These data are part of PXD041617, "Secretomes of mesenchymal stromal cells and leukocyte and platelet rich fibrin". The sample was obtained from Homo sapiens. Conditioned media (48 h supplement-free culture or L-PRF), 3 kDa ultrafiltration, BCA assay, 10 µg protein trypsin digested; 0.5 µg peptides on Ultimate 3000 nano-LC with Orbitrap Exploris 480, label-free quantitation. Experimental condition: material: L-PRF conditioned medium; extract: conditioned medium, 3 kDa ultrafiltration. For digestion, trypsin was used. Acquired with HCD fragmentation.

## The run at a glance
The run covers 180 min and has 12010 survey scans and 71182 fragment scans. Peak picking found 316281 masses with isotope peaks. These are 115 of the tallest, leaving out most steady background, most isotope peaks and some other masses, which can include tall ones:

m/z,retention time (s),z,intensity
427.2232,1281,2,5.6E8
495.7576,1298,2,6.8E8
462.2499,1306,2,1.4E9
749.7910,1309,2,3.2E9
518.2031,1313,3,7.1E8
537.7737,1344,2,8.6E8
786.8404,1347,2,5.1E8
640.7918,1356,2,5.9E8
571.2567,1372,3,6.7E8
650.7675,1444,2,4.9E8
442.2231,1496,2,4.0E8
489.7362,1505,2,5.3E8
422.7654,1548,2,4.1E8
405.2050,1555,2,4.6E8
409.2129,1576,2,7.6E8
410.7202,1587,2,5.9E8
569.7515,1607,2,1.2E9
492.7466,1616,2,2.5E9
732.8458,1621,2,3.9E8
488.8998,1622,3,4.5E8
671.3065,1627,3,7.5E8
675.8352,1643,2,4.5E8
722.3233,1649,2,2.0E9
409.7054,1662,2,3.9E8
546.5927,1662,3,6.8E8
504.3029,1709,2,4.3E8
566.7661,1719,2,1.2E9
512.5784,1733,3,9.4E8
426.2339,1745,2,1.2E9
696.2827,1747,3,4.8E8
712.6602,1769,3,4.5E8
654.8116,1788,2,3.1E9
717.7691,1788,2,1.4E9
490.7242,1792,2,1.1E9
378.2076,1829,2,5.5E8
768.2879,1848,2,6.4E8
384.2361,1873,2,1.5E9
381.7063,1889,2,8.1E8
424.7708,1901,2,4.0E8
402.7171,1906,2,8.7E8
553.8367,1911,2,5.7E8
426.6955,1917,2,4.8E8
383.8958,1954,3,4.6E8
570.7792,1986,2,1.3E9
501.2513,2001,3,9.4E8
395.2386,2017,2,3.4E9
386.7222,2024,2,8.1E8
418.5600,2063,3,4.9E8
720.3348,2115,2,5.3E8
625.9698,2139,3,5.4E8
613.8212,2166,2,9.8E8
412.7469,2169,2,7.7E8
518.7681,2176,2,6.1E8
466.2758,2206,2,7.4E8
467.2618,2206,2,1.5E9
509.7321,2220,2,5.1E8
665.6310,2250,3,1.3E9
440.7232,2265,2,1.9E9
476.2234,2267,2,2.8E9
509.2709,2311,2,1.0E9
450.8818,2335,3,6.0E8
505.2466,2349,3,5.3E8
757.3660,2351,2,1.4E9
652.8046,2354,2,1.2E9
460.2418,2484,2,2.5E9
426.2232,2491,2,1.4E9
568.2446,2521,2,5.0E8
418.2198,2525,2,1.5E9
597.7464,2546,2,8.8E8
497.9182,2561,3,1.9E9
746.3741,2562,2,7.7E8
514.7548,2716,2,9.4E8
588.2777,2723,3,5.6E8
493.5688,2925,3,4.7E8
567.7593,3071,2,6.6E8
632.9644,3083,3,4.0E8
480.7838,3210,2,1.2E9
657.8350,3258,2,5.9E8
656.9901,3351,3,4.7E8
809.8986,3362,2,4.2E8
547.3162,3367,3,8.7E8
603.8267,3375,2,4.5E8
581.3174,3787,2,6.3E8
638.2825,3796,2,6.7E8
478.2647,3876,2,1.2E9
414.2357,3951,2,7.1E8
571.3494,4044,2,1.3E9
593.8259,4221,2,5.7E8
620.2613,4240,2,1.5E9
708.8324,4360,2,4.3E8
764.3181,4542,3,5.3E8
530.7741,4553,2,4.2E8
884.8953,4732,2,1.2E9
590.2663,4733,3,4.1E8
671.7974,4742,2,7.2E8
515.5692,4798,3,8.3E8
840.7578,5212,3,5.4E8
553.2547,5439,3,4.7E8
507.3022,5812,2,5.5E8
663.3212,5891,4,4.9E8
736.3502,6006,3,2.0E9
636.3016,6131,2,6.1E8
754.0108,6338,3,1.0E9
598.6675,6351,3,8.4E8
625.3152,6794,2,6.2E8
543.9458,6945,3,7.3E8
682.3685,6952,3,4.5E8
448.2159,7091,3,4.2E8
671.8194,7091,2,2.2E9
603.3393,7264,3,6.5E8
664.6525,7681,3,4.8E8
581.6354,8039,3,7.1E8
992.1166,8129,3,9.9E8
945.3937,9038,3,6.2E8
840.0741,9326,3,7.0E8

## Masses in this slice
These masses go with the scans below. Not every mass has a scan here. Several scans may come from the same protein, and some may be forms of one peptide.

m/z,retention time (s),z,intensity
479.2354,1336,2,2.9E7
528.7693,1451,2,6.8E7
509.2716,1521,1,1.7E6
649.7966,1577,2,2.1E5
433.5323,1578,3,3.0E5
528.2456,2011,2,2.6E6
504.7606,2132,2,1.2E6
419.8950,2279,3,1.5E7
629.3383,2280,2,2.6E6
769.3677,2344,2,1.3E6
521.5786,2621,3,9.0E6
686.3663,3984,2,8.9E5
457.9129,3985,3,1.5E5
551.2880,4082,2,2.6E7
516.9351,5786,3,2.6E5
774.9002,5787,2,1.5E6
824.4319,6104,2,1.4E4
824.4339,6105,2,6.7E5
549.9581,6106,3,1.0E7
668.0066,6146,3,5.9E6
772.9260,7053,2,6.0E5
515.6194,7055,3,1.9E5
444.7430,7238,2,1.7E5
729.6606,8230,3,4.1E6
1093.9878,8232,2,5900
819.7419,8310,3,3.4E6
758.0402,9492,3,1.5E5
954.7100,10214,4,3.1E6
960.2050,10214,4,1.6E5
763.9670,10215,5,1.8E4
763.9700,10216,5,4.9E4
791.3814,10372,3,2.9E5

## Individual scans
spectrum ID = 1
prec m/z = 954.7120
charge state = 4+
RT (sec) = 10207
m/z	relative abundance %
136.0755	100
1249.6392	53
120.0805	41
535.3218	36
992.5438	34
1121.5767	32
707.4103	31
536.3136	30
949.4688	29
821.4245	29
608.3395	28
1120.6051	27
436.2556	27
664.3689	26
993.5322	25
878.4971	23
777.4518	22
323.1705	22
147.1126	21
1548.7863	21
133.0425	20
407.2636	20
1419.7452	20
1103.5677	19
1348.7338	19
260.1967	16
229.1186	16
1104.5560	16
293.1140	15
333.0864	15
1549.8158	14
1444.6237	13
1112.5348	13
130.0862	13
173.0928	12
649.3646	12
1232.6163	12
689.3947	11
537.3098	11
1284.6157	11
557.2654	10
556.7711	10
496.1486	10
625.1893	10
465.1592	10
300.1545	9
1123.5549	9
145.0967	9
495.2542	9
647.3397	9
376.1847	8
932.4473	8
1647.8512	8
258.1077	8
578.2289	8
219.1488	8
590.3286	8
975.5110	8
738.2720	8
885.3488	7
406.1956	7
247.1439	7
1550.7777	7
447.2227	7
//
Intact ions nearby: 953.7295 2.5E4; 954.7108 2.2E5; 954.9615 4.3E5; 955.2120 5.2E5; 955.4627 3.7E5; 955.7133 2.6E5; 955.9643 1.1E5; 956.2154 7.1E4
Proposed peptide: ATPPQIVNGDQYC(+57.02)GDYELFVEAVEQNTLQEFLK
Confidence: 99%
Other candidates: -
From: SH3 domain-binding glutamic acid-rich-like protein 3 (SH3BGRL3, Q9H299)
Interpreted peaks: {"120.0805": "Imm-F", "130.0862": "y(1)-NH3", "133.0425": "Imm-C(cam)", "136.0755": "Imm-Y", "145.0967": "a(2)", "147.1126": "y(1)", "173.0928": "b(2)", "219.1488": "FV-CO internal", "229.1186": "VE internal", "247.1439": "FV internal", "258.1077": "EQ internal", "260.1967": "y(2)", "293.1140": "YE internal", "300.1545": "VEA internal", "323.1705": "PPQ internal", "333.0864": "C(+57.02)GD internal", "376.1847": "FVE internal", "406.1956": "YEL internal", "407.2636": "y(3)", "436.2556": "PPQI internal", "447.2227": "FVEA internal", "465.1592": "GDYE internal", "495.2542": "b(5)", "496.1486": "YC(+57.02)GD internal", "535.3218": "PPQIV internal", "536.3136": "y(4)", "590.3286": "b(6)-H2O", "608.3395": "b(6)", "647.3397": "y(5)-NH3", "649.3646": "PPQIVN internal", "664.3689": "y(5)", "689.3947": "b(7)-H2O", "707.4103": "b(7)", "777.4518": "y(6)", "878.4971": "y(7)", "975.5110": "y(8)-NH3", "992.5438": "y(8)", "1103.5677": "b(11)-H2O", "1120.6051": "y(9)", "1121.5767": "b(11)", "1232.6163": "y(10)-NH3", "1249.6392": "y(10)", "1284.6157": "b(12)", "1348.7338": "y(11)", "1419.7452": "y(12)", "1444.6237": "b(13)", "1548.7863": "y(13)", "1647.8512": "y(14)"}

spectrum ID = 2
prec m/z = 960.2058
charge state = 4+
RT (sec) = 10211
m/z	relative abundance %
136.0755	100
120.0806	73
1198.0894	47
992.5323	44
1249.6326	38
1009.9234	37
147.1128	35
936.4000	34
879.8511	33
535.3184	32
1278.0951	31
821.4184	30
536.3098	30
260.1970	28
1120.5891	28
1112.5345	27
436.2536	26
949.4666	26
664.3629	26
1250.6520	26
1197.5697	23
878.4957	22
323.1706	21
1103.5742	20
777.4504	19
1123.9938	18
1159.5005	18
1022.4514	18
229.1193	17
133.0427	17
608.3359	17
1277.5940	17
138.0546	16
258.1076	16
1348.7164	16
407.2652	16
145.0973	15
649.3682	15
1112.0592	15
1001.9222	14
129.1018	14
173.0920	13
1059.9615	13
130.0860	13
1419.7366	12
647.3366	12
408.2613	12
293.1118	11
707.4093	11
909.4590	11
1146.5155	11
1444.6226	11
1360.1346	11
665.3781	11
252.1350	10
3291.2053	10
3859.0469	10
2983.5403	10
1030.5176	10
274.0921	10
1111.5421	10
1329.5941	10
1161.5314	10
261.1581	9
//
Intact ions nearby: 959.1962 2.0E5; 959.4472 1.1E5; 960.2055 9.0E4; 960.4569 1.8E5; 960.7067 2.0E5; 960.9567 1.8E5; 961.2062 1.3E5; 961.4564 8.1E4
Against scan 1, this peptide measures about 21.98 Da heavier. The peaks in common include that scan's y(5), y(6), y(7), y(8), y(9), y(10), y(11) and y(12).
Proposed peptide: ATPPQIVNGDQYC(+57.02)GDYELFVEAVEQNTLQEFLK plus a sodium ion in place of a proton (+21.982 Da), site not determined
Confidence: 90%
Other candidates: -
From: SH3 domain-binding glutamic acid-rich-like protein 3 (SH3BGRL3, Q9H299)
Interpreted peaks: {"120.0806": "Imm-F", "129.1018": "y(1)-H2O", "130.0860": "y(1)-NH3", "133.0427": "Imm-C(cam)", "136.0755": "Imm-Y", "145.0973": "a(2)", "147.1128": "y(1)", "173.0920": "b(2)", "229.1193": "VE internal", "252.1350": "b(3)-H2O", "258.1076": "EQ internal", "260.1970": "y(2)", "261.1581": "LF internal", "323.1706": "PPQ internal", "407.2652": "y(3)", "436.2536": "PPQI internal", "536.3098": "y(4)", "608.3359": "b(6)", "647.3366": "y(5)-NH3", "649.3682": "PPQIVN internal", "664.3629": "y(5)", "707.4093": "b(7)", "777.4504": "y(6)", "878.4957": "y(7)", "992.5323": "y(8)", "1103.5742": "y(9)-NH3", "1111.5421": "y(18)^2+", "1120.5891": "y(9)", "1197.5697": "y(20)^2+", "1249.6326": "y(10)", "1277.5940": "y(21)^2+", "1278.0951": "y(21)^2+ iso1", "1348.7164": "y(11)", "1419.7366": "y(12)"}

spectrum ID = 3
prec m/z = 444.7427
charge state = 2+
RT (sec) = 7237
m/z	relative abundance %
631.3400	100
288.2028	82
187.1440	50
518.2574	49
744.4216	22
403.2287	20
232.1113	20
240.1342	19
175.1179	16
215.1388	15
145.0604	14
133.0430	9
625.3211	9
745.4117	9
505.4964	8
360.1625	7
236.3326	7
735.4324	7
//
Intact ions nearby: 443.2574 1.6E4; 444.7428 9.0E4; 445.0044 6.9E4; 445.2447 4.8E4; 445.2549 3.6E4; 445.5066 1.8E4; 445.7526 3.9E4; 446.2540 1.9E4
Proposed peptide: GVTLDDIR
Confidence: 99%
Other candidates: -
From: Serine/threonine-protein phosphatase 5 (PPP5C, P53041)
Interpreted peaks: {"175.1179": "y(1)", "187.1440": "TL-CO internal", "215.1388": "TL internal", "240.1342": "b(3)-H2O", "288.2028": "y(2)", "403.2287": "y(3)", "518.2574": "y(4)", "631.3400": "y(5)"}

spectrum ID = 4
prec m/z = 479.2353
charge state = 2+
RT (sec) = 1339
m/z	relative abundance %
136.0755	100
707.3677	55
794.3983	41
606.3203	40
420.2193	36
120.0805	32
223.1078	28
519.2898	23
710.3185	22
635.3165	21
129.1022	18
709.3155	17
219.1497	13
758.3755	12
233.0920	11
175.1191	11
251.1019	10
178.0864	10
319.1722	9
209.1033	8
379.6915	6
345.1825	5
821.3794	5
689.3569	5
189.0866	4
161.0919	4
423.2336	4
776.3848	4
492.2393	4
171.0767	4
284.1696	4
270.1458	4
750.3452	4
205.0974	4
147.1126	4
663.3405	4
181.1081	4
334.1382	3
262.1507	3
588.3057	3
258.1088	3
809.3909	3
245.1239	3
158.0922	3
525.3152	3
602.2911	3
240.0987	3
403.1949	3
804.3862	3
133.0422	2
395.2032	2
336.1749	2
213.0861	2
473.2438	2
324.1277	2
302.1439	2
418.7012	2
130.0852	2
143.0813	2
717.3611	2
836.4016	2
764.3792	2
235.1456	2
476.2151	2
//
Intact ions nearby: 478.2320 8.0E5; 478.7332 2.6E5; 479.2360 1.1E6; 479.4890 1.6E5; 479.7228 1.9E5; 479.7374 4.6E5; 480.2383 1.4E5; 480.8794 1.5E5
Proposed peptide: YSTSVTGSR
Confidence: 99%
Other candidates: -
From: SH3 domain-binding glutamic acid-rich-like protein 3 (SH3BGRL3, Q9H299)
Interpreted peaks: {"136.0755": "Imm-Y", "158.0922": "y(1)-NH3", "161.0919": "ST-CO internal", "171.0767": "ST-H2O internal", "175.1191": "y(1)", "189.0866": "ST internal", "223.1078": "a(2)", "233.0920": "b(2)-H2O", "245.1239": "y(2)-NH3", "251.1019": "b(2)", "262.1507": "y(2)", "302.1439": "y(3)-NH3", "319.1722": "y(3)", "334.1382": "b(3)-H2O", "345.1825": "y(7)-H2O^2+", "403.1949": "y(4)-NH3", "420.2193": "y(4)", "519.2898": "y(5)", "588.3057": "y(6)-H2O", "606.3203": "y(6)", "689.3569": "y(7)-H2O", "707.3677": "y(7)", "776.3848": "y(8)-H2O", "794.3983": "y(8)"}

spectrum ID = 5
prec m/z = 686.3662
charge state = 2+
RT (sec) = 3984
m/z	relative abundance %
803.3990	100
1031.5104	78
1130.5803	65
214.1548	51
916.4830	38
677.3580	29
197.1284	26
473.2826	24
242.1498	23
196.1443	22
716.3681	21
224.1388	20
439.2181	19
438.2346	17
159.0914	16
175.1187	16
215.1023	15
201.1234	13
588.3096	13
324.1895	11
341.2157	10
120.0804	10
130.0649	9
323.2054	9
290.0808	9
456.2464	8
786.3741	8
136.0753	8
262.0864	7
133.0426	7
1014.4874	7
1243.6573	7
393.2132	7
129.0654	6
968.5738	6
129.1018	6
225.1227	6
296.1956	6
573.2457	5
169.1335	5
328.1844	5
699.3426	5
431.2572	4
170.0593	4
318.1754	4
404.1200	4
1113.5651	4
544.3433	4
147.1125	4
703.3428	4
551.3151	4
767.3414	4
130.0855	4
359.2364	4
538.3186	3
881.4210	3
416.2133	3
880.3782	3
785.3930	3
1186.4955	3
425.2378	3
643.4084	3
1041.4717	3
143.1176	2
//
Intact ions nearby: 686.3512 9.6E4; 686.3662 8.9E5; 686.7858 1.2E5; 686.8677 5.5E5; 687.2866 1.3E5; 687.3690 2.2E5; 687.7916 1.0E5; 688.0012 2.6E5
Proposed peptide: QLVDISQDNALR
Confidence: 99%
Other candidates: -
From: SH3 domain-binding glutamic acid-rich-like protein 3 (SH3BGRL3, Q9H299)
Interpreted peaks: {"175.1187": "y(1)", "201.1234": "IS internal", "214.1548": "a(2)", "215.1023": "VD internal", "224.1388": "b(2)-H2O", "225.1227": "b(2)-NH3", "242.1498": "b(2)", "323.2054": "b(3)-H2O", "324.1895": "b(3)-NH3", "328.1844": "LVD internal", "341.2157": "b(3)", "359.2364": "y(3)", "438.2346": "b(4)-H2O", "439.2181": "b(4)-NH3", "456.2464": "b(4)", "473.2826": "y(4)", "551.3151": "b(5)-H2O", "588.3096": "y(5)", "677.3580": "precursor-H2O^2+", "699.3426": "y(6)-NH3", "716.3681": "y(6)", "785.3930": "y(7)-H2O", "786.3741": "y(7)-NH3", "803.3990": "y(7)", "916.4830": "y(8)", "1014.4874": "y(9)-NH3", "1031.5104": "y(9)", "1130.5803": "y(10)", "1243.6573": "y(11)"}

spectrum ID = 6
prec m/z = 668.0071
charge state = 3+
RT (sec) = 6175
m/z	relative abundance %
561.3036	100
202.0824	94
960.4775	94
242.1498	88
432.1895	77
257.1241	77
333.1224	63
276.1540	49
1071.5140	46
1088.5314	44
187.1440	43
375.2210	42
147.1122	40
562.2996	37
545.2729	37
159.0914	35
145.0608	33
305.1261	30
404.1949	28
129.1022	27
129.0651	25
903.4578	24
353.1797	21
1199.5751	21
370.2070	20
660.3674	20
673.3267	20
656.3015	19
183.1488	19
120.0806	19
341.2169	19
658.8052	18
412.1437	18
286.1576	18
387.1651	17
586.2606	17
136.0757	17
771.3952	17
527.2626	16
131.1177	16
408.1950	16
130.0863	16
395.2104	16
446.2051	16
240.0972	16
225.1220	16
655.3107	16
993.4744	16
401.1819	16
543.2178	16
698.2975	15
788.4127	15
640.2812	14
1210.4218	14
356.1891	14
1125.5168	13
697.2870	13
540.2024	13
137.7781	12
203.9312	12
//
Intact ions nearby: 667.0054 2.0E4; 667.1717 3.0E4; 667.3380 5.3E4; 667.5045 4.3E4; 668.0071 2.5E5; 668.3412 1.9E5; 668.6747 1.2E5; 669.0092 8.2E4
Proposed peptide: SGGMVLQLQQGDQVWVEK
Confidence: 99%
Other candidates: -
From: Complement C1q subcomponent subunit A (C1QA, P02745)
Interpreted peaks: {"129.1022": "y(1)-H2O", "130.0863": "y(1)-NH3", "145.0608": "b(2)", "147.1122": "y(1)", "159.0914": "Imm-W", "202.0824": "b(3)", "242.1498": "LQ internal", "257.1241": "QQ internal", "276.1540": "y(2)", "305.1261": "a(4)", "333.1224": "b(4)", "341.2169": "VLQ internal", "370.2070": "QLQ internal", "375.2210": "y(3)", "404.1949": "a(5)", "432.1895": "b(5)", "527.2626": "b(6)-H2O", "545.2729": "b(6)", "561.3036": "y(4)", "655.3107": "b(7)-H2O", "656.3015": "b(7)-NH3", "660.3674": "y(5)", "673.3267": "b(7)", "771.3952": "y(6)-NH3", "903.4578": "y(7)", "960.4775": "y(8)", "1071.5140": "y(9)-NH3", "1088.5314": "y(9)", "1199.5751": "y(10)-NH3"}

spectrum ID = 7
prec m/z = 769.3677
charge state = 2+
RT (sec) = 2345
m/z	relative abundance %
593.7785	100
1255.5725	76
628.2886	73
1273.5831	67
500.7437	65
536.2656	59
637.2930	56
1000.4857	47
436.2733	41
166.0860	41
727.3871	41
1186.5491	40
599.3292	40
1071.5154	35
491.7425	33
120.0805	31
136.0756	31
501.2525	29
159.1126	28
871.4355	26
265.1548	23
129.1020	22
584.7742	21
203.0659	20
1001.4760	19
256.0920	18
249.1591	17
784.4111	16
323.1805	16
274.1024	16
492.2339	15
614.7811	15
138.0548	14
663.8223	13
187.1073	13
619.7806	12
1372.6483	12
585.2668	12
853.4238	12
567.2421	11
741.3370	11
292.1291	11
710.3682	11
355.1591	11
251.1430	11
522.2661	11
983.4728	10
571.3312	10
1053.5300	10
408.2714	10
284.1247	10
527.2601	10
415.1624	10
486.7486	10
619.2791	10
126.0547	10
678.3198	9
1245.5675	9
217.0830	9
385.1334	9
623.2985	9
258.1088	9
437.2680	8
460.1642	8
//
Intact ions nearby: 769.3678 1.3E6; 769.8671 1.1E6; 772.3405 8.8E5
Proposed peptide: KGHIYQGSEADSVF
Confidence: 99%
Other candidates: -
From: Complement C1q subcomponent subunit A (C1QA, P02745)
Interpreted peaks: {"120.0805": "Imm-F", "136.0756": "Imm-Y", "159.1126": "SV-CO internal", "166.0860": "y(1)", "187.1073": "SV internal", "203.0659": "DS internal", "217.0830": "SE internal", "256.0920": "GSE-H2O internal", "265.1548": "y(2)", "274.1024": "GSE internal", "292.1291": "YQ internal", "323.1805": "b(3)", "491.7425": "b(9)-H2O^2+", "492.2339": "b(9)-NH3^2+", "500.7437": "b(9)^2+", "527.2601": "b(10)-H2O^2+", "536.2656": "b(10)^2+", "571.3312": "a(5)", "584.7742": "b(11)-H2O^2+", "585.2668": "b(11)-NH3^2+", "593.7785": "b(11)^2+", "599.3292": "b(5)", "628.2886": "b(12)-H2O^2+", "637.2930": "b(12)^2+", "678.3198": "b(13)-NH3^2+", "710.3682": "b(6)-NH3", "727.3871": "b(6)", "784.4111": "b(7)", "853.4238": "b(8)-H2O", "871.4355": "b(8)", "1000.4857": "b(9)", "1071.5154": "b(10)", "1186.5491": "b(11)", "1255.5725": "b(12)-H2O", "1273.5831": "b(12)", "1372.6483": "b(13)"}

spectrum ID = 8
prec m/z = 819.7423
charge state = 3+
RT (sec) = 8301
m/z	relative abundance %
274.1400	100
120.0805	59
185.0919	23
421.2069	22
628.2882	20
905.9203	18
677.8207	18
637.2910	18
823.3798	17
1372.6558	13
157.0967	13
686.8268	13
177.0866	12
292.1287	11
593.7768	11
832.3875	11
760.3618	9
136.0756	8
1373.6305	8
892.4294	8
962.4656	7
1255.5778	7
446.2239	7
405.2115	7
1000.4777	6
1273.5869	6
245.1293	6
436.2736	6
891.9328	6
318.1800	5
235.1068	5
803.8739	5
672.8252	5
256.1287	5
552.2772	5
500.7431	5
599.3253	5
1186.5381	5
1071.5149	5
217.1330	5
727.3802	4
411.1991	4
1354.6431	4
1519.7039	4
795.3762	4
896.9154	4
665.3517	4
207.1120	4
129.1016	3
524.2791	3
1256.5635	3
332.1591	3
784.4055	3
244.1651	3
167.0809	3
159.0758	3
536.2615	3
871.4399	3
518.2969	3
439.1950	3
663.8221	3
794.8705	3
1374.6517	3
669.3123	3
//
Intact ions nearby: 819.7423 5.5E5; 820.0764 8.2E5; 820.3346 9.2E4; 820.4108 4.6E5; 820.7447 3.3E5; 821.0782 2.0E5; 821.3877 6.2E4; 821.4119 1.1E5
Against scan 7, the neutral mass is about 919.48 Da heavier. The peaks in common include scan 7's b(9)^2+, b(10), b(10)^2+, b(11), b(11)^2+, b(12), b(12)^2+ and b(13).
Proposed peptide: KGHIYQGSEADSVFSGFLIFPSA
Confidence: 99%
Other candidates: -
From: Complement C1q subcomponent subunit A (C1QA, P02745)
Interpreted peaks: {"120.0805": "Imm-F", "136.0756": "Imm-Y", "157.0967": "PS-CO internal", "159.0758": "y(2)-H2O", "167.0809": "PS-H2O internal", "177.0866": "y(2)", "185.0919": "PS internal", "207.1120": "FS-CO internal", "217.1330": "FP-CO internal", "235.1068": "FS internal", "245.1293": "FP internal", "256.1287": "y(3)-H2O", "274.1400": "y(3)", "292.1287": "YQ internal", "318.1800": "GFL internal", "332.1591": "FPS internal", "405.2115": "IYQ internal", "421.2069": "y(4)", "439.1950": "FSGF internal", "500.7431": "b(9)^2+", "536.2615": "b(10)^2+", "593.7768": "b(11)^2+", "599.3253": "b(5)", "628.2882": "b(12)-H2O^2+", "637.2910": "b(12)^2+", "677.8207": "b(13)-H2O^2+", "686.8268": "b(13)^2+", "727.3802": "b(6)", "760.3618": "b(14)^2+", "784.4055": "b(7)", "794.8705": "b(15)-H2O^2+", "795.3762": "b(15)-H2O^2+ iso1", "803.8739": "b(15)^2+", "823.3798": "b(16)-H2O^2+", "832.3875": "b(16)^2+", "871.4399": "b(8)", "896.9154": "b(17)-H2O^2+", "905.9203": "b(17)^2+", "962.4656": "b(18)^2+", "1000.4777": "b(9)", "1071.5149": "b(10)", "1186.5381": "b(11)", "1255.5778": "b(12)-H2O", "1256.5635": "b(12)-NH3", "1273.5869": "b(12)", "1354.6431": "b(13)-H2O", "1372.6558": "b(13)", "1519.7039": "b(14)"}

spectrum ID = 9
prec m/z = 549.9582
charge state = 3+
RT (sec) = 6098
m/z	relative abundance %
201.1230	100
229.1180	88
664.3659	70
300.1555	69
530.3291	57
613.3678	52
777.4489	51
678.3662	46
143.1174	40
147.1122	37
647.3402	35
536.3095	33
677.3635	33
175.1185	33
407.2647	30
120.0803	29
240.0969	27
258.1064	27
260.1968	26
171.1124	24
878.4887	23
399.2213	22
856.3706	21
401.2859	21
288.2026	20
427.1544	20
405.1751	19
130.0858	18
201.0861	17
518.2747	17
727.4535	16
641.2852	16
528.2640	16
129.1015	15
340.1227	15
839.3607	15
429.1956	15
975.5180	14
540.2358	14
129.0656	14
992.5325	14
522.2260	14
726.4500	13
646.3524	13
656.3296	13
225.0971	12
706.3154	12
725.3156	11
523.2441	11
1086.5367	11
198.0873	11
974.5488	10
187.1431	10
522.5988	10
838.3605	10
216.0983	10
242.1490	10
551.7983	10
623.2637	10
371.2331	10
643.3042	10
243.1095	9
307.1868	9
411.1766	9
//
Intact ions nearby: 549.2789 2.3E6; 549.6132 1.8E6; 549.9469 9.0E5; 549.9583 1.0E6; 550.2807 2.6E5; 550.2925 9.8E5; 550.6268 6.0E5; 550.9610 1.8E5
Against scan 1, this peptide measures about 2167.97 Da lighter. Recurring here: scan 1's y(1), y(2), y(3), y(4), y(5), y(6), y(7) and y(8).
Proposed peptide: VEAVEQNTLQEFLK
Confidence: 99%
Other candidates: -
From: SH3 domain-binding glutamic acid-rich-like protein 3 (SH3BGRL3, Q9H299)
Interpreted peaks: {"120.0803": "Imm-F", "129.1015": "y(1)-H2O", "130.0858": "y(1)-NH3", "143.1174": "AV-CO internal", "147.1122": "y(1)", "171.1124": "AV internal", "198.0873": "NT-H2O internal", "201.0861": "EA internal", "201.1230": "a(2)", "216.0983": "NT internal", "229.1180": "b(2)", "240.0969": "EQ-H2O internal", "242.1490": "LQ internal", "243.1095": "QN internal", "258.1064": "EQ internal", "260.1968": "y(2)", "300.1555": "b(3)", "399.2213": "b(4)", "405.1751": "QEF internal", "407.2647": "y(3)", "429.1956": "EAVE internal", "528.2640": "b(5)", "536.3095": "y(4)", "551.7983": "y(9)-H2O^2+", "646.3524": "y(5)-H2O", "647.3402": "y(5)-NH3", "656.3296": "b(6)", "664.3659": "y(5)", "777.4489": "y(6)", "878.4887": "y(7)", "975.5180": "y(8)-NH3", "992.5325": "y(8)"}

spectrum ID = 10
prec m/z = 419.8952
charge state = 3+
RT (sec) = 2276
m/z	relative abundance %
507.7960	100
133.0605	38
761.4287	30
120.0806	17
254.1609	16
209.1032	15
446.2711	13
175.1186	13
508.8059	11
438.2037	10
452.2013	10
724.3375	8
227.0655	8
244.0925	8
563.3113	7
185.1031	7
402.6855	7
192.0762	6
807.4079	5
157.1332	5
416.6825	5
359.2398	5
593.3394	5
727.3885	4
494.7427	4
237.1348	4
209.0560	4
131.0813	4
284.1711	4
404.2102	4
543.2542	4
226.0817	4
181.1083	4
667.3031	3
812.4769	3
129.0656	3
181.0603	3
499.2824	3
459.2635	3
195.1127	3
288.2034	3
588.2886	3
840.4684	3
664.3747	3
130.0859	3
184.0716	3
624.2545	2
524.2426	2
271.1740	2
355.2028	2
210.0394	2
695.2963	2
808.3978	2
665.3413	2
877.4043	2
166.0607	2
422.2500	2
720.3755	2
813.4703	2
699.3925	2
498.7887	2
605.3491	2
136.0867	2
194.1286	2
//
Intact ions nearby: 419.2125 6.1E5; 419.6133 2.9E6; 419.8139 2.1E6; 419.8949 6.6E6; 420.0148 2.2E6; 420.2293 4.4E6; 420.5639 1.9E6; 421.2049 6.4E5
Proposed peptide: DQPRPAFSAIR
Confidence: 99%
Other candidates: -
From: Complement C1q subcomponent subunit A (C1QA, P02745)
Interpreted peaks: {"120.0806": "Imm-F", "175.1186": "y(1)", "226.0817": "b(2)-H2O", "227.0655": "b(2)-NH3", "244.0925": "b(2)", "254.1609": "PR internal", "271.1740": "y(2)-NH3", "288.2034": "y(2)", "359.2398": "y(3)", "422.2500": "PRPA internal", "446.2711": "y(4)", "459.2635": "y(8)^2+", "498.7887": "y(9)-H2O^2+", "499.2824": "y(9)-NH3^2+", "507.7960": "y(9)^2+", "563.3113": "y(10)-NH3^2+", "593.3394": "y(5)", "664.3747": "y(6)", "665.3413": "b(6)", "761.4287": "y(7)"}

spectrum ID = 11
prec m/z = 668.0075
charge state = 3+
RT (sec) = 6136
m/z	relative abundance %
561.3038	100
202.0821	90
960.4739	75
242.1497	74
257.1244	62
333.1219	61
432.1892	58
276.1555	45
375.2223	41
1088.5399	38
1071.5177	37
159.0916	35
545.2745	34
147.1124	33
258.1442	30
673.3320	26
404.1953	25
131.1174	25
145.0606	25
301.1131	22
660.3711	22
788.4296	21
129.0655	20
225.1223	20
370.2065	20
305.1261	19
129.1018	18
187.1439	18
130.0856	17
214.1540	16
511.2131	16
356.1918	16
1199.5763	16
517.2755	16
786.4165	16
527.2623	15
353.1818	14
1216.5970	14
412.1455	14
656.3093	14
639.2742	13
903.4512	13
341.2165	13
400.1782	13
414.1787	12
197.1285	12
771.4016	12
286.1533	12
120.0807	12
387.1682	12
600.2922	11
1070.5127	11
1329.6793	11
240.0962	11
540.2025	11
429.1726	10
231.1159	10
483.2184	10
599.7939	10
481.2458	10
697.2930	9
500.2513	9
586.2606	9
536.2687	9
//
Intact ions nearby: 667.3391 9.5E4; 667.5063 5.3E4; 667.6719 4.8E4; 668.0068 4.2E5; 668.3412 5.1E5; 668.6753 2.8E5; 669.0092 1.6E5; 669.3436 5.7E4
Same precursor as scan 6. Shared peaks include scan 6's y(1), y(2), y(3), y(4), y(5), y(7), y(8) and y(9).
Proposed peptide: SGGMVLQLQQGDQVWVEK
Confidence: 99%
Other candidates: -
From: Complement C1q subcomponent subunit A (C1QA, P02745)
Interpreted peaks: {"129.1018": "y(1)-H2O", "130.0856": "y(1)-NH3", "145.0606": "b(2)", "147.1124": "y(1)", "159.0916": "Imm-W", "202.0821": "b(3)", "214.1540": "LQ-CO internal", "231.1159": "MV internal", "242.1497": "LQ internal", "257.1244": "QQ internal", "258.1442": "y(2)-H2O", "276.1555": "y(2)", "286.1533": "VW internal", "301.1131": "QGD internal", "305.1261": "a(4)", "333.1219": "b(4)", "341.2165": "VLQ internal", "370.2065": "QLQ internal", "375.2223": "y(3)", "404.1953": "a(5)", "414.1787": "b(5)-H2O", "429.1726": "QQGD internal", "432.1892": "b(5)", "527.2623": "b(6)-H2O", "545.2745": "b(6)", "561.3038": "y(4)", "599.7939": "y(10)-H2O^2+", "600.2922": "y(10)-NH3^2+", "656.3093": "b(7)-NH3", "660.3711": "y(5)", "673.3320": "b(7)", "771.4016": "y(6)-NH3", "786.4165": "b(8)", "788.4296": "y(6)", "903.4512": "y(7)", "960.4739": "y(8)", "1071.5177": "y(9)-NH3", "1088.5399": "y(9)", "1199.5763": "y(10)-NH3", "1216.5970": "y(10)", "1329.6793": "y(11)"}

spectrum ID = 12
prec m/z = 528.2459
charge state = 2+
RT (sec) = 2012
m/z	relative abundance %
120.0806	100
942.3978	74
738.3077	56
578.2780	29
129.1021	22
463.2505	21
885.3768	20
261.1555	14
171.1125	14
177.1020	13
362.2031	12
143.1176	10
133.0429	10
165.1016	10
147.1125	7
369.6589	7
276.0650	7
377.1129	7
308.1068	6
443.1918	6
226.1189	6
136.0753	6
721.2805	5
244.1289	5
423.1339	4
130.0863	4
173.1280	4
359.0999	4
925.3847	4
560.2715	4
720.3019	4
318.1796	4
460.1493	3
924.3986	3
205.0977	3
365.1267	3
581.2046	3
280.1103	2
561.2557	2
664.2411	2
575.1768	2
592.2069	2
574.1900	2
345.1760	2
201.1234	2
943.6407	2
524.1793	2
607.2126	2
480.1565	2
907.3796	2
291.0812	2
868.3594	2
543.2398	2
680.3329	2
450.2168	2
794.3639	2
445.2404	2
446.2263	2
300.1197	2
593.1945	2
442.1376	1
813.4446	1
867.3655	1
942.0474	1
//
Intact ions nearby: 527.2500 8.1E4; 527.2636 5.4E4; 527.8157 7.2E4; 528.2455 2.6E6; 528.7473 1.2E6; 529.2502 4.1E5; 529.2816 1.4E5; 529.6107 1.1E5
Proposed peptide: LGFC(+57.02)DTTNK
Confidence: 99%
Other candidates: -
From: Complement C1q subcomponent subunit A (C1QA, P02745)
Interpreted peaks: {"120.0806": "Imm-F", "129.1021": "y(1)-H2O", "130.0863": "y(1)-NH3", "133.0429": "Imm-C(cam)", "143.1176": "a(2)", "147.1125": "y(1)", "171.1125": "b(2)", "177.1020": "GF-CO internal", "205.0977": "GF internal", "244.1289": "y(2)-NH3", "261.1555": "y(2)", "276.0650": "C(+57.02)D internal", "280.1103": "FC(+57.02)-CO internal", "308.1068": "FC(+57.02) internal", "318.1796": "b(3)", "345.1760": "y(3)-NH3", "359.0999": "C(+57.02)DT-H2O internal", "362.2031": "y(3)", "365.1267": "GFC(+57.02) internal", "369.6589": "y(6)^2+", "377.1129": "C(+57.02)DT internal", "423.1339": "FC(+57.02)D internal", "443.1918": "y(7)^2+", "445.2404": "y(4)-H2O", "446.2263": "y(4)-NH3", "463.2505": "y(4)", "480.1565": "GFC(+57.02)D internal", "524.1793": "FC(+57.02)DT internal", "560.2715": "y(5)-H2O", "561.2557": "y(5)-NH3", "578.2780": "y(5)", "720.3019": "y(6)-H2O", "721.2805": "y(6)-NH3", "738.3077": "y(6)", "867.3655": "y(7)-H2O", "885.3768": "y(7)", "942.3978": "y(8)"}

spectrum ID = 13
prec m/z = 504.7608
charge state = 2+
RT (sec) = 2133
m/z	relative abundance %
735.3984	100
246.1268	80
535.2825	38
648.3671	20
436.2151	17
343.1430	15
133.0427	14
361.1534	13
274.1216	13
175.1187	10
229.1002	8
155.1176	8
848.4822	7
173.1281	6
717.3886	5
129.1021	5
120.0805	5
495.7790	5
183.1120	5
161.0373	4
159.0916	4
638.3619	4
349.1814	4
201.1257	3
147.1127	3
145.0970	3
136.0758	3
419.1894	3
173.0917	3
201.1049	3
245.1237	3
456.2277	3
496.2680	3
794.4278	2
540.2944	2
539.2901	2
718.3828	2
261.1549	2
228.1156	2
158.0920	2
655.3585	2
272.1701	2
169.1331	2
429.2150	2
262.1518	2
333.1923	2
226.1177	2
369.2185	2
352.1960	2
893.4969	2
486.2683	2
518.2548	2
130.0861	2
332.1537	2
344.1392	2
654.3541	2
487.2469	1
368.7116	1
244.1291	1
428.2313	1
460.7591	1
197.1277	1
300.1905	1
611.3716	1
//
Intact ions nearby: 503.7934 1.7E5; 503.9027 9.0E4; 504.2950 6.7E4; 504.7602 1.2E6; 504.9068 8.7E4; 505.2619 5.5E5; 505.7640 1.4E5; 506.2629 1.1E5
Proposed peptide: C(+57.02)LSIVSSSR
Confidence: 99%
Other candidates: -
From: Complement C1q subcomponent subunit A (C1QA, P02745)
Interpreted peaks: {"133.0427": "a(1)", "158.0920": "y(1)-NH3", "175.1187": "y(1)", "245.1237": "y(2)-NH3", "246.1268": "a(2)", "262.1518": "y(2)", "274.1216": "b(2)", "300.1905": "SIV internal", "332.1537": "y(3)-NH3", "343.1430": "b(3)-H2O", "349.1814": "y(3)", "361.1534": "b(3)", "419.1894": "y(4)-NH3", "436.2151": "y(4)", "456.2277": "b(4)-H2O", "518.2548": "y(5)-NH3", "535.2825": "y(5)", "648.3671": "y(6)", "717.3886": "y(7)-H2O", "735.3984": "y(7)", "848.4822": "y(8)"}

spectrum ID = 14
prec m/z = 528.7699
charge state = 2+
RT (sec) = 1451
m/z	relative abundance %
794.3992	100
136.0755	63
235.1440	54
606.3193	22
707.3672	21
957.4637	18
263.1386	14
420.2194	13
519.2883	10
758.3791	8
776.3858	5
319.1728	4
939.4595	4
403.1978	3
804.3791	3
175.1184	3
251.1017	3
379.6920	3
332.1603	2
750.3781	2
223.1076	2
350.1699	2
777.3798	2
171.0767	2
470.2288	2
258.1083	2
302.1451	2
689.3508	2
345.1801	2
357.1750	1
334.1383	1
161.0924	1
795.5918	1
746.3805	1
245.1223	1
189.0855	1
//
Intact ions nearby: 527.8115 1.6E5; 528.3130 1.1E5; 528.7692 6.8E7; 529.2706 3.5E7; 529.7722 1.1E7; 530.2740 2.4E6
Relative to scan 4, the neutral mass is about 99.07 Da heavier. The peaks in common include that scan's y(1), y(3), y(4), y(5), y(6), y(7) and y(8). Moved by the same mass: scan 4's b(2) to 350.1699 (b(3) here).
Proposed peptide: VYSTSVTGSR
Confidence: 99%
Other candidates: -
From: SH3 domain-binding glutamic acid-rich-like protein 3 (SH3BGRL3, Q9H299)
Interpreted peaks: {"136.0755": "Imm-Y", "161.0924": "ST-CO internal", "171.0767": "ST-H2O internal", "175.1184": "y(1)", "189.0855": "ST internal", "223.1076": "YS-CO internal", "235.1440": "a(2)", "245.1223": "y(2)-NH3", "251.1017": "YS internal", "263.1386": "b(2)", "302.1451": "y(3)-NH3", "319.1728": "y(3)", "332.1603": "b(3)-H2O", "345.1801": "y(7)-H2O^2+", "350.1699": "b(3)", "420.2194": "y(4)", "470.2288": "y(9)-H2O^2+", "519.2883": "y(5)", "606.3193": "y(6)", "689.3508": "y(7)-H2O", "707.3672": "y(7)", "776.3858": "y(8)-H2O", "777.3798": "b(8)-H2O", "794.3992": "y(8)", "939.4595": "y(9)-H2O", "957.4637": "y(9)"}

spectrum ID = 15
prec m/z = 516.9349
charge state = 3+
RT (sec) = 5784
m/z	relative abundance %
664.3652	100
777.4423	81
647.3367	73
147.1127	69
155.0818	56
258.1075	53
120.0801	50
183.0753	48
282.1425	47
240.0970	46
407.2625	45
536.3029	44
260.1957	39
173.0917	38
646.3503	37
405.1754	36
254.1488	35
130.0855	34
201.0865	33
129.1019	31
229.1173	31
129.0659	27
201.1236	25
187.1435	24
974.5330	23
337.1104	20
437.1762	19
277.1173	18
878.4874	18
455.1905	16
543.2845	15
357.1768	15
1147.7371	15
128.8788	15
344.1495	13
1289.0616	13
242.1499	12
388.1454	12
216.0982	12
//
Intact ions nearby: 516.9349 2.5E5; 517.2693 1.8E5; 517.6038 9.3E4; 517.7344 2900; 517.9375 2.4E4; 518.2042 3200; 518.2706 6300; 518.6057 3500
Against scan 9, this peptide measures about 99.07 Da lighter. Recurring here: that scan's y(1), y(2), y(3), y(4), y(5), y(6) and y(7). Shifted by that mass: that scan's b(3) to 201.0865 (b(2) here).
Proposed peptide: EAVEQNTLQEFLK
Confidence: 99%
Other candidates: -
From: SH3 domain-binding glutamic acid-rich-like protein 3 (SH3BGRL3, Q9H299)
Interpreted peaks: {"120.0801": "Imm-F", "129.1019": "y(1)-H2O", "130.0855": "y(1)-NH3", "147.1127": "y(1)", "173.0917": "a(2)", "183.0753": "b(2)-H2O", "201.0865": "b(2)", "201.1236": "VE-CO internal", "216.0982": "NT internal", "229.1173": "VE internal", "240.0970": "EQ-H2O internal", "242.1499": "LQ internal", "258.1075": "EQ internal", "260.1957": "y(2)", "277.1173": "EF internal", "282.1425": "b(3)-H2O", "357.1768": "VEQ internal", "405.1754": "QEF internal", "407.2625": "y(3)", "536.3029": "y(4)", "646.3503": "y(5)-H2O", "647.3367": "y(5)-NH3", "664.3652": "y(5)", "777.4423": "y(6)", "878.4874": "y(7)", "974.5330": "y(8)-H2O"}

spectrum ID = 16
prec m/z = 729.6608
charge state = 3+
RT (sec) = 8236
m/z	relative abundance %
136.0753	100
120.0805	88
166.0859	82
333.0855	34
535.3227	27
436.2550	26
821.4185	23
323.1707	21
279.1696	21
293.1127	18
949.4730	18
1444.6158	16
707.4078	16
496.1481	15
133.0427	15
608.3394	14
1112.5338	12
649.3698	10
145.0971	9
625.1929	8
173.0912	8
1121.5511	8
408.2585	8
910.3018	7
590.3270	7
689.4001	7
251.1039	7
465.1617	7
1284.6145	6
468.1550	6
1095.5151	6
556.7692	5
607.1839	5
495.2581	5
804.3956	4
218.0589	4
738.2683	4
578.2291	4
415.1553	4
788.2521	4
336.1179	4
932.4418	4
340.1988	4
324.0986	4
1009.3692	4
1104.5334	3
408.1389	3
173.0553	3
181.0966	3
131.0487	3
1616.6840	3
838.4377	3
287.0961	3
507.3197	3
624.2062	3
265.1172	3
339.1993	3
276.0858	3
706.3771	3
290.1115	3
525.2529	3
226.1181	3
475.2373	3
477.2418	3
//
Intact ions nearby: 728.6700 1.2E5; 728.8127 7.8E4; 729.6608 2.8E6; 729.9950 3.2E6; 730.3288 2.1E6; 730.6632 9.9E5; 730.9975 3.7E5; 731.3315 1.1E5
Compared with scan 1, the neutral mass is about 1628.86 Da lighter. The peaks in common include that scan's b(2), b(5), b(6), b(7) and b(12).
Proposed peptide: ATPPQIVNGDQYC(+57.02)GDYELF
Confidence: 99%
Other candidates: -
From: SH3 domain-binding glutamic acid-rich-like protein 3 (SH3BGRL3, Q9H299)
Interpreted peaks: {"120.0805": "Imm-F", "133.0427": "Imm-C(cam)", "136.0753": "Imm-Y", "145.0971": "a(2)", "166.0859": "y(1)", "173.0553": "GD internal", "173.0912": "b(2)", "218.0589": "C(+57.02)G internal", "226.1181": "PQ internal", "265.1172": "YE-CO internal", "279.1696": "y(2)", "287.0961": "NGD internal", "293.1127": "YE internal", "323.1707": "PPQ internal", "324.0986": "YC(+57.02) internal", "333.0855": "C(+57.02)GD internal", "336.1179": "GDY internal", "339.1993": "PQI internal", "408.1389": "DYE internal", "415.1553": "NGDQ internal", "436.2550": "PPQI internal", "465.1617": "GDYE internal", "477.2418": "b(5)-H2O", "495.2581": "b(5)", "496.1481": "YC(+57.02)GD internal", "535.3227": "PPQIV internal", "590.3270": "b(6)-H2O", "608.3394": "b(6)", "649.3698": "PPQIVN internal", "689.4001": "b(7)-H2O", "707.4078": "b(7)", "1104.5334": "b(11)-NH3", "1121.5511": "b(11)", "1284.6145": "b(12)", "1616.6840": "b(15)"}

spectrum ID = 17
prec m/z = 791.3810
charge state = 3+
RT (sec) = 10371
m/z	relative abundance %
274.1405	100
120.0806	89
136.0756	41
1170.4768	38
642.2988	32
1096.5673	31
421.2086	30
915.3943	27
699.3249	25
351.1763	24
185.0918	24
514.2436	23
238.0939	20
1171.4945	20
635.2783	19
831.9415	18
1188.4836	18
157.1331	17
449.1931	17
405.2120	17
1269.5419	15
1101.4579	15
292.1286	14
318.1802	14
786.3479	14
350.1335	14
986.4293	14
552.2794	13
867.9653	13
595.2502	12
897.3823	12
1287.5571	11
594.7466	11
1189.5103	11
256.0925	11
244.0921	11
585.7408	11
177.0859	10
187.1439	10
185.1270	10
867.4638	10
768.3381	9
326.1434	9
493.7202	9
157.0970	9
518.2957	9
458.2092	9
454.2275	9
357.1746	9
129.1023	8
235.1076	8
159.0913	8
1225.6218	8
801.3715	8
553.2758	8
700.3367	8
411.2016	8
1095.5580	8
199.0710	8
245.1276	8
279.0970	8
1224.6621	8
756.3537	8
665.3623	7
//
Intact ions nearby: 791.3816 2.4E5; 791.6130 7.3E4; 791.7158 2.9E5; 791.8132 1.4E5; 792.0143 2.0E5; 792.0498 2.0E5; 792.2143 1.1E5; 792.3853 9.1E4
Relative to scan 8, the neutral mass is about 85.08 Da lighter. Shared peaks include scan 8's y(2), y(3) and y(4). Moved by the same mass: scan 8's b(5) to 514.2436 (b(4) here), b(6) to 642.2988 (b(5) here), b(7) to 699.3249 (b(6) here), b(8) to 786.3479 (b(7) here), b(9) to 915.3943 (b(8) here).
Proposed peptide: (+43.01)-GHIYQGSEADSVFSGFLIFPSA
Confidence: 90%
Other candidates: -
From: Complement C1q subcomponent subunit A (C1QA, P02745)
Interpreted peaks: {"120.0806": "Imm-F", "136.0756": "Imm-Y", "157.0970": "PS-CO internal", "177.0859": "y(2)", "185.0918": "PS internal", "235.1076": "FS internal", "238.0939": "b(2)", "245.1276": "FP internal", "274.1405": "y(3)", "292.1286": "YQ internal", "318.1802": "GFL internal", "351.1763": "b(3)", "405.2120": "IYQ internal", "421.2086": "y(4)", "449.1931": "b(8)-H2O^2+", "458.2092": "b(8)^2+", "493.7202": "b(9)^2+", "514.2436": "b(4)", "585.7408": "b(11)-H2O^2+", "594.7466": "b(11)^2+", "595.2502": "b(11)^2+ iso1", "635.2783": "b(12)-H2O^2+", "642.2988": "b(5)", "699.3249": "b(6)", "768.3381": "b(7)-H2O", "786.3479": "b(7)", "897.3823": "b(8)-H2O", "915.3943": "b(8)", "986.4293": "b(9)", "1101.4579": "b(10)", "1170.4768": "b(11)-H2O", "1188.4836": "b(11)", "1269.5419": "b(12)-H2O", "1287.5571": "b(12)"}

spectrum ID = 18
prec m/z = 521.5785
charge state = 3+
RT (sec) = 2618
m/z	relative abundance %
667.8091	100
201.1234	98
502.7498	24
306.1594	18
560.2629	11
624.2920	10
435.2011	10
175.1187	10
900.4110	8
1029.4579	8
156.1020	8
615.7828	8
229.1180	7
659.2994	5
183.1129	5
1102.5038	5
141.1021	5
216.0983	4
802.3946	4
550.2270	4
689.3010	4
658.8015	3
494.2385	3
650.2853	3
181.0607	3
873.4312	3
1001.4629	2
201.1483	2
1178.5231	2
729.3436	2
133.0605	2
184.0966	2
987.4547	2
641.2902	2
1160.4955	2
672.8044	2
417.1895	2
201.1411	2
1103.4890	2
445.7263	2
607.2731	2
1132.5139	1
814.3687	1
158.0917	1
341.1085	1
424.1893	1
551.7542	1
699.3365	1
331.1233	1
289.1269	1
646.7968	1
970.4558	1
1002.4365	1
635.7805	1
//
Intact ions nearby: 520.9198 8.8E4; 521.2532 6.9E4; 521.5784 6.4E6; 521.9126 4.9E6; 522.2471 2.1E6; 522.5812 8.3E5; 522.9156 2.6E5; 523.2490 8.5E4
Proposed peptide: DISQDNALRDEMR
Confidence: 99%
Other candidates: -
From: SH3 domain-binding glutamic acid-rich-like protein 3 (SH3BGRL3, Q9H299)
Interpreted peaks: {"158.0917": "y(1)-NH3", "175.1187": "y(1)", "201.1234": "a(2)", "216.0983": "SQ internal", "229.1180": "b(2)", "306.1594": "y(2)", "331.1233": "SQD internal", "417.1895": "y(3)-H2O", "435.2011": "y(3)", "445.7263": "y(7)^2+", "494.2385": "y(8)-NH3^2+", "502.7498": "y(8)^2+", "550.2270": "y(4)", "551.7542": "y(9)-NH3^2+", "560.2629": "y(9)^2+", "615.7828": "y(10)-NH3^2+", "624.2920": "y(10)^2+", "658.8015": "y(11)-H2O^2+", "659.2994": "y(11)-NH3^2+", "667.8091": "y(11)^2+", "689.3010": "y(5)-NH3", "873.4312": "y(7)-NH3"}

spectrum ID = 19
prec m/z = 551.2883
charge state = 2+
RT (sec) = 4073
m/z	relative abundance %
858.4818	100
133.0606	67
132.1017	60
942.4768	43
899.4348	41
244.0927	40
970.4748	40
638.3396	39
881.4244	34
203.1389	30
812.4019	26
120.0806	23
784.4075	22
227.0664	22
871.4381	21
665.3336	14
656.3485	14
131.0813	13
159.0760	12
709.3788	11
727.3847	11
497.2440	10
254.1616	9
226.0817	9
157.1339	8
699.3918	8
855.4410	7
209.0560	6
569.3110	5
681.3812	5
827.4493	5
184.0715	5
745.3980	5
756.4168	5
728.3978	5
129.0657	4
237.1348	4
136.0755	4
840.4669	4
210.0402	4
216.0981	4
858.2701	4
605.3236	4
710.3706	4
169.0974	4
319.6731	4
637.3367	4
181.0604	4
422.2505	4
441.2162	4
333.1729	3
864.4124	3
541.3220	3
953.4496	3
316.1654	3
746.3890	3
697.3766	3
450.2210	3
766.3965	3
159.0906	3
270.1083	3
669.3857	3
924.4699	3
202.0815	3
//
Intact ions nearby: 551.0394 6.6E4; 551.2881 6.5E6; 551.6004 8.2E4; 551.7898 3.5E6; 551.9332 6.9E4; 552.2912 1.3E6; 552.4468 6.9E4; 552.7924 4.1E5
Relative to scan 10, this peptide measures about 156.10 Da lighter. Shared peaks include that scan's b(2) and b(6). Shifted by that mass: scan 10's y(2) to 132.1017 (y(1) here), y(3) to 203.1389 (y(2) here), y(7) to 605.3236 (y(6) here).
Proposed peptide: DQPRPAFSAI
Confidence: 99%
Other candidates: -
From: Complement C1q subcomponent subunit A (C1QA, P02745)
Interpreted peaks: {"120.0806": "Imm-F", "131.0813": "SA-CO internal", "132.1017": "y(1)", "159.0760": "SA internal", "169.0974": "PA internal", "203.1389": "y(2)", "216.0981": "a(2)", "226.0817": "b(2)-H2O", "227.0664": "b(2)-NH3", "244.0927": "b(2)", "254.1616": "PR internal", "316.1654": "PAF internal", "333.1729": "b(6)^2+", "422.2505": "PRPA internal", "441.2162": "b(8)-H2O^2+", "450.2210": "b(8)^2+", "497.2440": "b(4)", "605.3236": "y(6)", "637.3367": "a(6)", "656.3485": "PRPAFS internal", "665.3336": "b(6)", "784.4075": "a(7)", "812.4019": "b(7)", "840.4669": "y(8)-H2O", "858.4818": "y(8)", "871.4381": "a(8)", "881.4244": "b(8)-H2O", "899.4348": "b(8)", "942.4768": "a(9)", "953.4496": "b(9)-NH3", "970.4748": "b(9)"}

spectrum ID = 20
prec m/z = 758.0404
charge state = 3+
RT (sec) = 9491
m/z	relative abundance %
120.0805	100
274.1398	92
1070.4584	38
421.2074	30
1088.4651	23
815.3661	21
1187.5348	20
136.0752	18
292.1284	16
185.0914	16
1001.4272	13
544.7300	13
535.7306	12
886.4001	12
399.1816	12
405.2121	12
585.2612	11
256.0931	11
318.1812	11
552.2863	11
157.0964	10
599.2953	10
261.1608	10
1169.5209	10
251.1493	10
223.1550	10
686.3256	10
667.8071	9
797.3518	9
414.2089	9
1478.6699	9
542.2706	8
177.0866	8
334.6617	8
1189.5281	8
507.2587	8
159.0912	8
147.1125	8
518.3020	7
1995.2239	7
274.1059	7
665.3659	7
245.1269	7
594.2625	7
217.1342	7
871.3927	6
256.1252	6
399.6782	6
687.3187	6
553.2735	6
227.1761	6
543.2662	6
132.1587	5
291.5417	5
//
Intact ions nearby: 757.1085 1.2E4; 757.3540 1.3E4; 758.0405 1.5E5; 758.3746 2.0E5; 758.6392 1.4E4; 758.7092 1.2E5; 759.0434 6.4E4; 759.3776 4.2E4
Against scan 8, this peptide measures about 185.11 Da lighter. Shared peaks include that scan's y(2), y(3) and y(4). Shifted by that mass: that scan's b(5) to 414.2089 (b(3) here), b(6) to 542.2706 (b(4) here), b(7) to 599.2953 (b(5) here), b(8) to 686.3256 (b(6) here), b(9) to 815.3661 (b(7) here).
Proposed peptide: HIYQGSEADSVFSGFLIFPSA
Confidence: 90%
Other candidates: -
From: Complement C1q subcomponent subunit A (C1QA, P02745)
Interpreted peaks: {"120.0805": "Imm-F", "136.0752": "Imm-Y", "157.0964": "PS-CO internal", "177.0866": "y(2)", "185.0914": "PS internal", "217.1342": "FP-CO internal", "223.1550": "a(2)", "227.1761": "LI internal", "245.1269": "FP internal", "251.1493": "b(2)", "256.1252": "y(3)-H2O", "261.1608": "FL internal", "274.1398": "y(3)", "292.1284": "YQ internal", "318.1812": "GFL internal", "334.6617": "b(6)-H2O^2+", "399.1816": "b(7)-H2O^2+", "399.6782": "b(7)-NH3^2+", "405.2121": "IYQ internal", "414.2089": "b(3)", "421.2074": "y(4)", "535.7306": "b(10)-H2O^2+", "542.2706": "b(4)", "544.7300": "b(10)^2+", "585.2612": "b(11)-H2O^2+", "594.2625": "b(11)^2+", "599.2953": "b(5)", "667.8071": "b(12)^2+", "686.3256": "b(6)", "797.3518": "b(7)-H2O", "815.3661": "b(7)", "886.4001": "b(8)", "1001.4272": "b(9)", "1070.4584": "b(10)-H2O", "1088.4651": "b(10)", "1169.5209": "b(11)-H2O", "1187.5348": "b(11)", "1478.6699": "b(14)"}

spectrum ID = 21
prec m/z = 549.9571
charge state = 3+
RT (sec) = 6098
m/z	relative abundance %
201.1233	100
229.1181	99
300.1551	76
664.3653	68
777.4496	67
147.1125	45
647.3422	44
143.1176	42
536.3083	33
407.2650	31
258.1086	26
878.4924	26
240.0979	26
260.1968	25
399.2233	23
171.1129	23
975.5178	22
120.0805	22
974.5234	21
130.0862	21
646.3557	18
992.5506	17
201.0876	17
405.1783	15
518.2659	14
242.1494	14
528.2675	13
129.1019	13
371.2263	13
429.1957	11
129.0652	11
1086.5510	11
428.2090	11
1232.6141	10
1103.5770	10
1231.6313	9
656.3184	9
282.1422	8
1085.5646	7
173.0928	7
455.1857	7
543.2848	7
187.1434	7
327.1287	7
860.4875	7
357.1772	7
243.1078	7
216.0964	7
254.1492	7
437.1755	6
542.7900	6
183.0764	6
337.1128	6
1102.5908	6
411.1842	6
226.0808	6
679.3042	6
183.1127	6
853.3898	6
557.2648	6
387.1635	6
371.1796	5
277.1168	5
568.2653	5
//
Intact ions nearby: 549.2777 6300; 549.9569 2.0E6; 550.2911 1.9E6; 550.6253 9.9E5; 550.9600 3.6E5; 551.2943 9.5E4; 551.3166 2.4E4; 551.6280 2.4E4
The same precursor as scan 9 and at about the same time. Recurring here: scan 9's b(6), y(1), y(2), y(3), y(4), y(5), y(6) and y(7).
Proposed peptide: VEAVEQNTLQEFLK
Confidence: 99%
Other candidates: -
From: SH3 domain-binding glutamic acid-rich-like protein 3 (SH3BGRL3, Q9H299)
Interpreted peaks: {"120.0805": "Imm-F", "129.1019": "y(1)-H2O", "130.0862": "y(1)-NH3", "143.1176": "AV-CO internal", "147.1125": "y(1)", "171.1129": "AV internal", "173.0928": "EA-CO internal", "183.0764": "EA-H2O internal", "201.0876": "EA internal", "201.1233": "a(2)", "216.0964": "NT internal", "229.1181": "b(2)", "240.0979": "EQ-H2O internal", "242.1494": "LQ internal", "243.1078": "QN internal", "258.1086": "EQ internal", "260.1968": "y(2)", "277.1168": "EF internal", "282.1422": "b(3)-H2O", "300.1551": "b(3)", "357.1772": "VEQ internal", "371.2263": "a(4)", "387.1635": "QEF-H2O internal", "399.2233": "b(4)", "405.1783": "QEF internal", "407.2650": "y(3)", "429.1957": "EAVE internal", "528.2675": "b(5)", "536.3083": "y(4)", "646.3557": "y(5)-H2O", "647.3422": "y(5)-NH3", "656.3184": "b(6)", "664.3653": "y(5)", "777.4496": "y(6)", "860.4875": "y(7)-H2O", "878.4924": "y(7)", "974.5234": "y(8)-H2O", "975.5178": "y(8)-NH3", "1102.5908": "y(9)-H2O", "1103.5770": "y(9)-NH3", "1231.6313": "y(10)-H2O", "1232.6141": "y(10)-NH3"}

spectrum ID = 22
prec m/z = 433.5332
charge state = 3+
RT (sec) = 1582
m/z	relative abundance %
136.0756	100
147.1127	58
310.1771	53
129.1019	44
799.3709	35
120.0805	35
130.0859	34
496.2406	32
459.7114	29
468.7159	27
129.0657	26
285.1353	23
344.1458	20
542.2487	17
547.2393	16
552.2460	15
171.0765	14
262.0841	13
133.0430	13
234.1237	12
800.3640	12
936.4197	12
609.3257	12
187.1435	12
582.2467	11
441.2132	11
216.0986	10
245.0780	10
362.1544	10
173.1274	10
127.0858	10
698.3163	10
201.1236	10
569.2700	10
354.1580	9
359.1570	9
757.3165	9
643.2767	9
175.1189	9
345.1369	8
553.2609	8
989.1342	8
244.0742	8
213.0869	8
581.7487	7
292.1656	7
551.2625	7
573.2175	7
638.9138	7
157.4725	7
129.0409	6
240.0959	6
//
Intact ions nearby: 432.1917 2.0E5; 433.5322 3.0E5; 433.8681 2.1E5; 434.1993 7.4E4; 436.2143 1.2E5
Proposed peptide: TNFHTEQMYK
Confidence: 99%
Other candidates: -
From: Actin-related protein 2/3 complex subunit 4 (ARPC4, P59998)
Interpreted peaks: {"120.0805": "Imm-F", "129.1019": "y(1)-H2O", "130.0859": "y(1)-NH3", "136.0756": "Imm-Y", "147.1127": "y(1)", "216.0986": "b(2)", "285.1353": "FH internal", "292.1656": "y(2)-H2O", "310.1771": "y(2)", "359.1570": "TEQ internal", "441.2132": "y(3)", "459.7114": "y(7)-H2O^2+", "468.7159": "y(7)^2+", "542.2487": "y(8)^2+", "551.2625": "y(4)-H2O", "552.2460": "y(4)-NH3", "569.2700": "y(4)", "698.3163": "y(5)", "799.3709": "y(6)", "936.4197": "y(7)"}

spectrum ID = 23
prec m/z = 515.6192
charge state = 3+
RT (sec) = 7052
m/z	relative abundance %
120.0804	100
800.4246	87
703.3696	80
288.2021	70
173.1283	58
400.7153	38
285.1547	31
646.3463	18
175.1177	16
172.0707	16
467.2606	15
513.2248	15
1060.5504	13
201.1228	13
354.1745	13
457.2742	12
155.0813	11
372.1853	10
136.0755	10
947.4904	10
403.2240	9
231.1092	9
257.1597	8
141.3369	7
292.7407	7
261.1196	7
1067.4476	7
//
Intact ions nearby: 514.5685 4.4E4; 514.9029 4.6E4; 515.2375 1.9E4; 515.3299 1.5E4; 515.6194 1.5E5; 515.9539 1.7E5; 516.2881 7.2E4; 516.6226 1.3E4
Proposed peptide: SINGILFPGGSVDLR
Confidence: 99%
Other candidates: -
From: Gamma-glutamyl hydrolase (GGH, Q92820)
Interpreted peaks: {"120.0804": "Imm-F", "155.0813": "PG internal", "172.0707": "NG internal", "173.1283": "a(2)", "175.1177": "y(1)", "201.1228": "b(2)", "285.1547": "ING internal", "288.2021": "y(2)", "354.1745": "b(4)-H2O", "372.1853": "b(4)", "400.7153": "y(8)^2+", "403.2240": "y(3)", "467.2606": "b(5)-H2O", "513.2248": "PGGSVD internal", "646.3463": "y(6)", "703.3696": "y(7)", "800.4246": "y(8)", "947.4904": "y(9)"}

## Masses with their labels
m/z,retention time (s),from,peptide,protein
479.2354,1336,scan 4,YSTSVTGSR,SH3BGRL3
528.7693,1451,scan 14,VYSTSVTGSR,SH3BGRL3
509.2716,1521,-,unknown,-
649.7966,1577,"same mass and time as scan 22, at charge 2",TNFHTEQMYK,ARPC4
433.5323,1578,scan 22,TNFHTEQMYK,ARPC4
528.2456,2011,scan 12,LGFC(+57.02)DTTNK,C1QA
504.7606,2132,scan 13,C(+57.02)LSIVSSSR,C1QA
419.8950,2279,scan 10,DQPRPAFSAIR,C1QA
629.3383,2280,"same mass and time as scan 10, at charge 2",DQPRPAFSAIR,C1QA
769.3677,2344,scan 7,KGHIYQGSEADSVF,C1QA
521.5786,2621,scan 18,DISQDNALRDEMR,SH3BGRL3
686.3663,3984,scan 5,QLVDISQDNALR,SH3BGRL3
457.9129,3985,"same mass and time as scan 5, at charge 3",QLVDISQDNALR,SH3BGRL3
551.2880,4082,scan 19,DQPRPAFSAI,C1QA
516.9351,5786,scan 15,EAVEQNTLQEFLK,SH3BGRL3
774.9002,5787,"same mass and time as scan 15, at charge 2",EAVEQNTLQEFLK,SH3BGRL3
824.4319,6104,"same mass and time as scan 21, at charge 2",VEAVEQNTLQEFLK,SH3BGRL3
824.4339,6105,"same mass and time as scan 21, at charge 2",VEAVEQNTLQEFLK,SH3BGRL3
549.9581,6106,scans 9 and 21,VEAVEQNTLQEFLK,SH3BGRL3
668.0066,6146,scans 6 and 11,SGGMVLQLQQGDQVWVEK,C1QA
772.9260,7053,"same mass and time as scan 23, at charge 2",SINGILFPGGSVDLR,GGH
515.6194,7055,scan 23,SINGILFPGGSVDLR,GGH
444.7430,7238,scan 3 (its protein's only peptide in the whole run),GVTLDDIR,PPP5C (rests on one peptide)
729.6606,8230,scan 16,ATPPQIVNGDQYC(+57.02)GDYELF,SH3BGRL3
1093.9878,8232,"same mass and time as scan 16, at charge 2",ATPPQIVNGDQYC(+57.02)GDYELF,SH3BGRL3
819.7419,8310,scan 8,KGHIYQGSEADSVFSGFLIFPSA,C1QA
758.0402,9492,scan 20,HIYQGSEADSVFSGFLIFPSA,C1QA
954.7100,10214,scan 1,ATPPQIVNGDQYC(+57.02)GDYELFVEAVEQNTLQEFLK,SH3BGRL3
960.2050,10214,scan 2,"ATPPQIVNGDQYC(+57.02)GDYELFVEAVEQNTLQEFLK and a sodium ion in place of a proton (+21.982 Da), position not fixed by the fragments",SH3BGRL3
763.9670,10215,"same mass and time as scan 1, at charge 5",ATPPQIVNGDQYC(+57.02)GDYELFVEAVEQNTLQEFLK,SH3BGRL3
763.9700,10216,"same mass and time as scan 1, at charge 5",ATPPQIVNGDQYC(+57.02)GDYELFVEAVEQNTLQEFLK,SH3BGRL3
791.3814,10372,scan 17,(+43.01)-GHIYQGSEADSVFSGFLIFPSA,C1QA

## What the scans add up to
- Scans 1, 2, 4, 5, 9, 14, 15, 16, 18 and 21: 8 peptides of SH3 domain-binding glutamic acid-rich-like protein 3 (SH3BGRL3, Q9H299). These scans cover residues 6-15, 36-51 and 59-91 of its 93 residues.
- Scans 6, 7, 8, 10, 11, 12, 13, 17, 19 and 20: 9 peptides of Complement C1q subcomponent subunit A (C1QA, P02745). These scans cover residues 111-121, 172-180, 187-195, 202-219 and 223-245 of its 245 residues.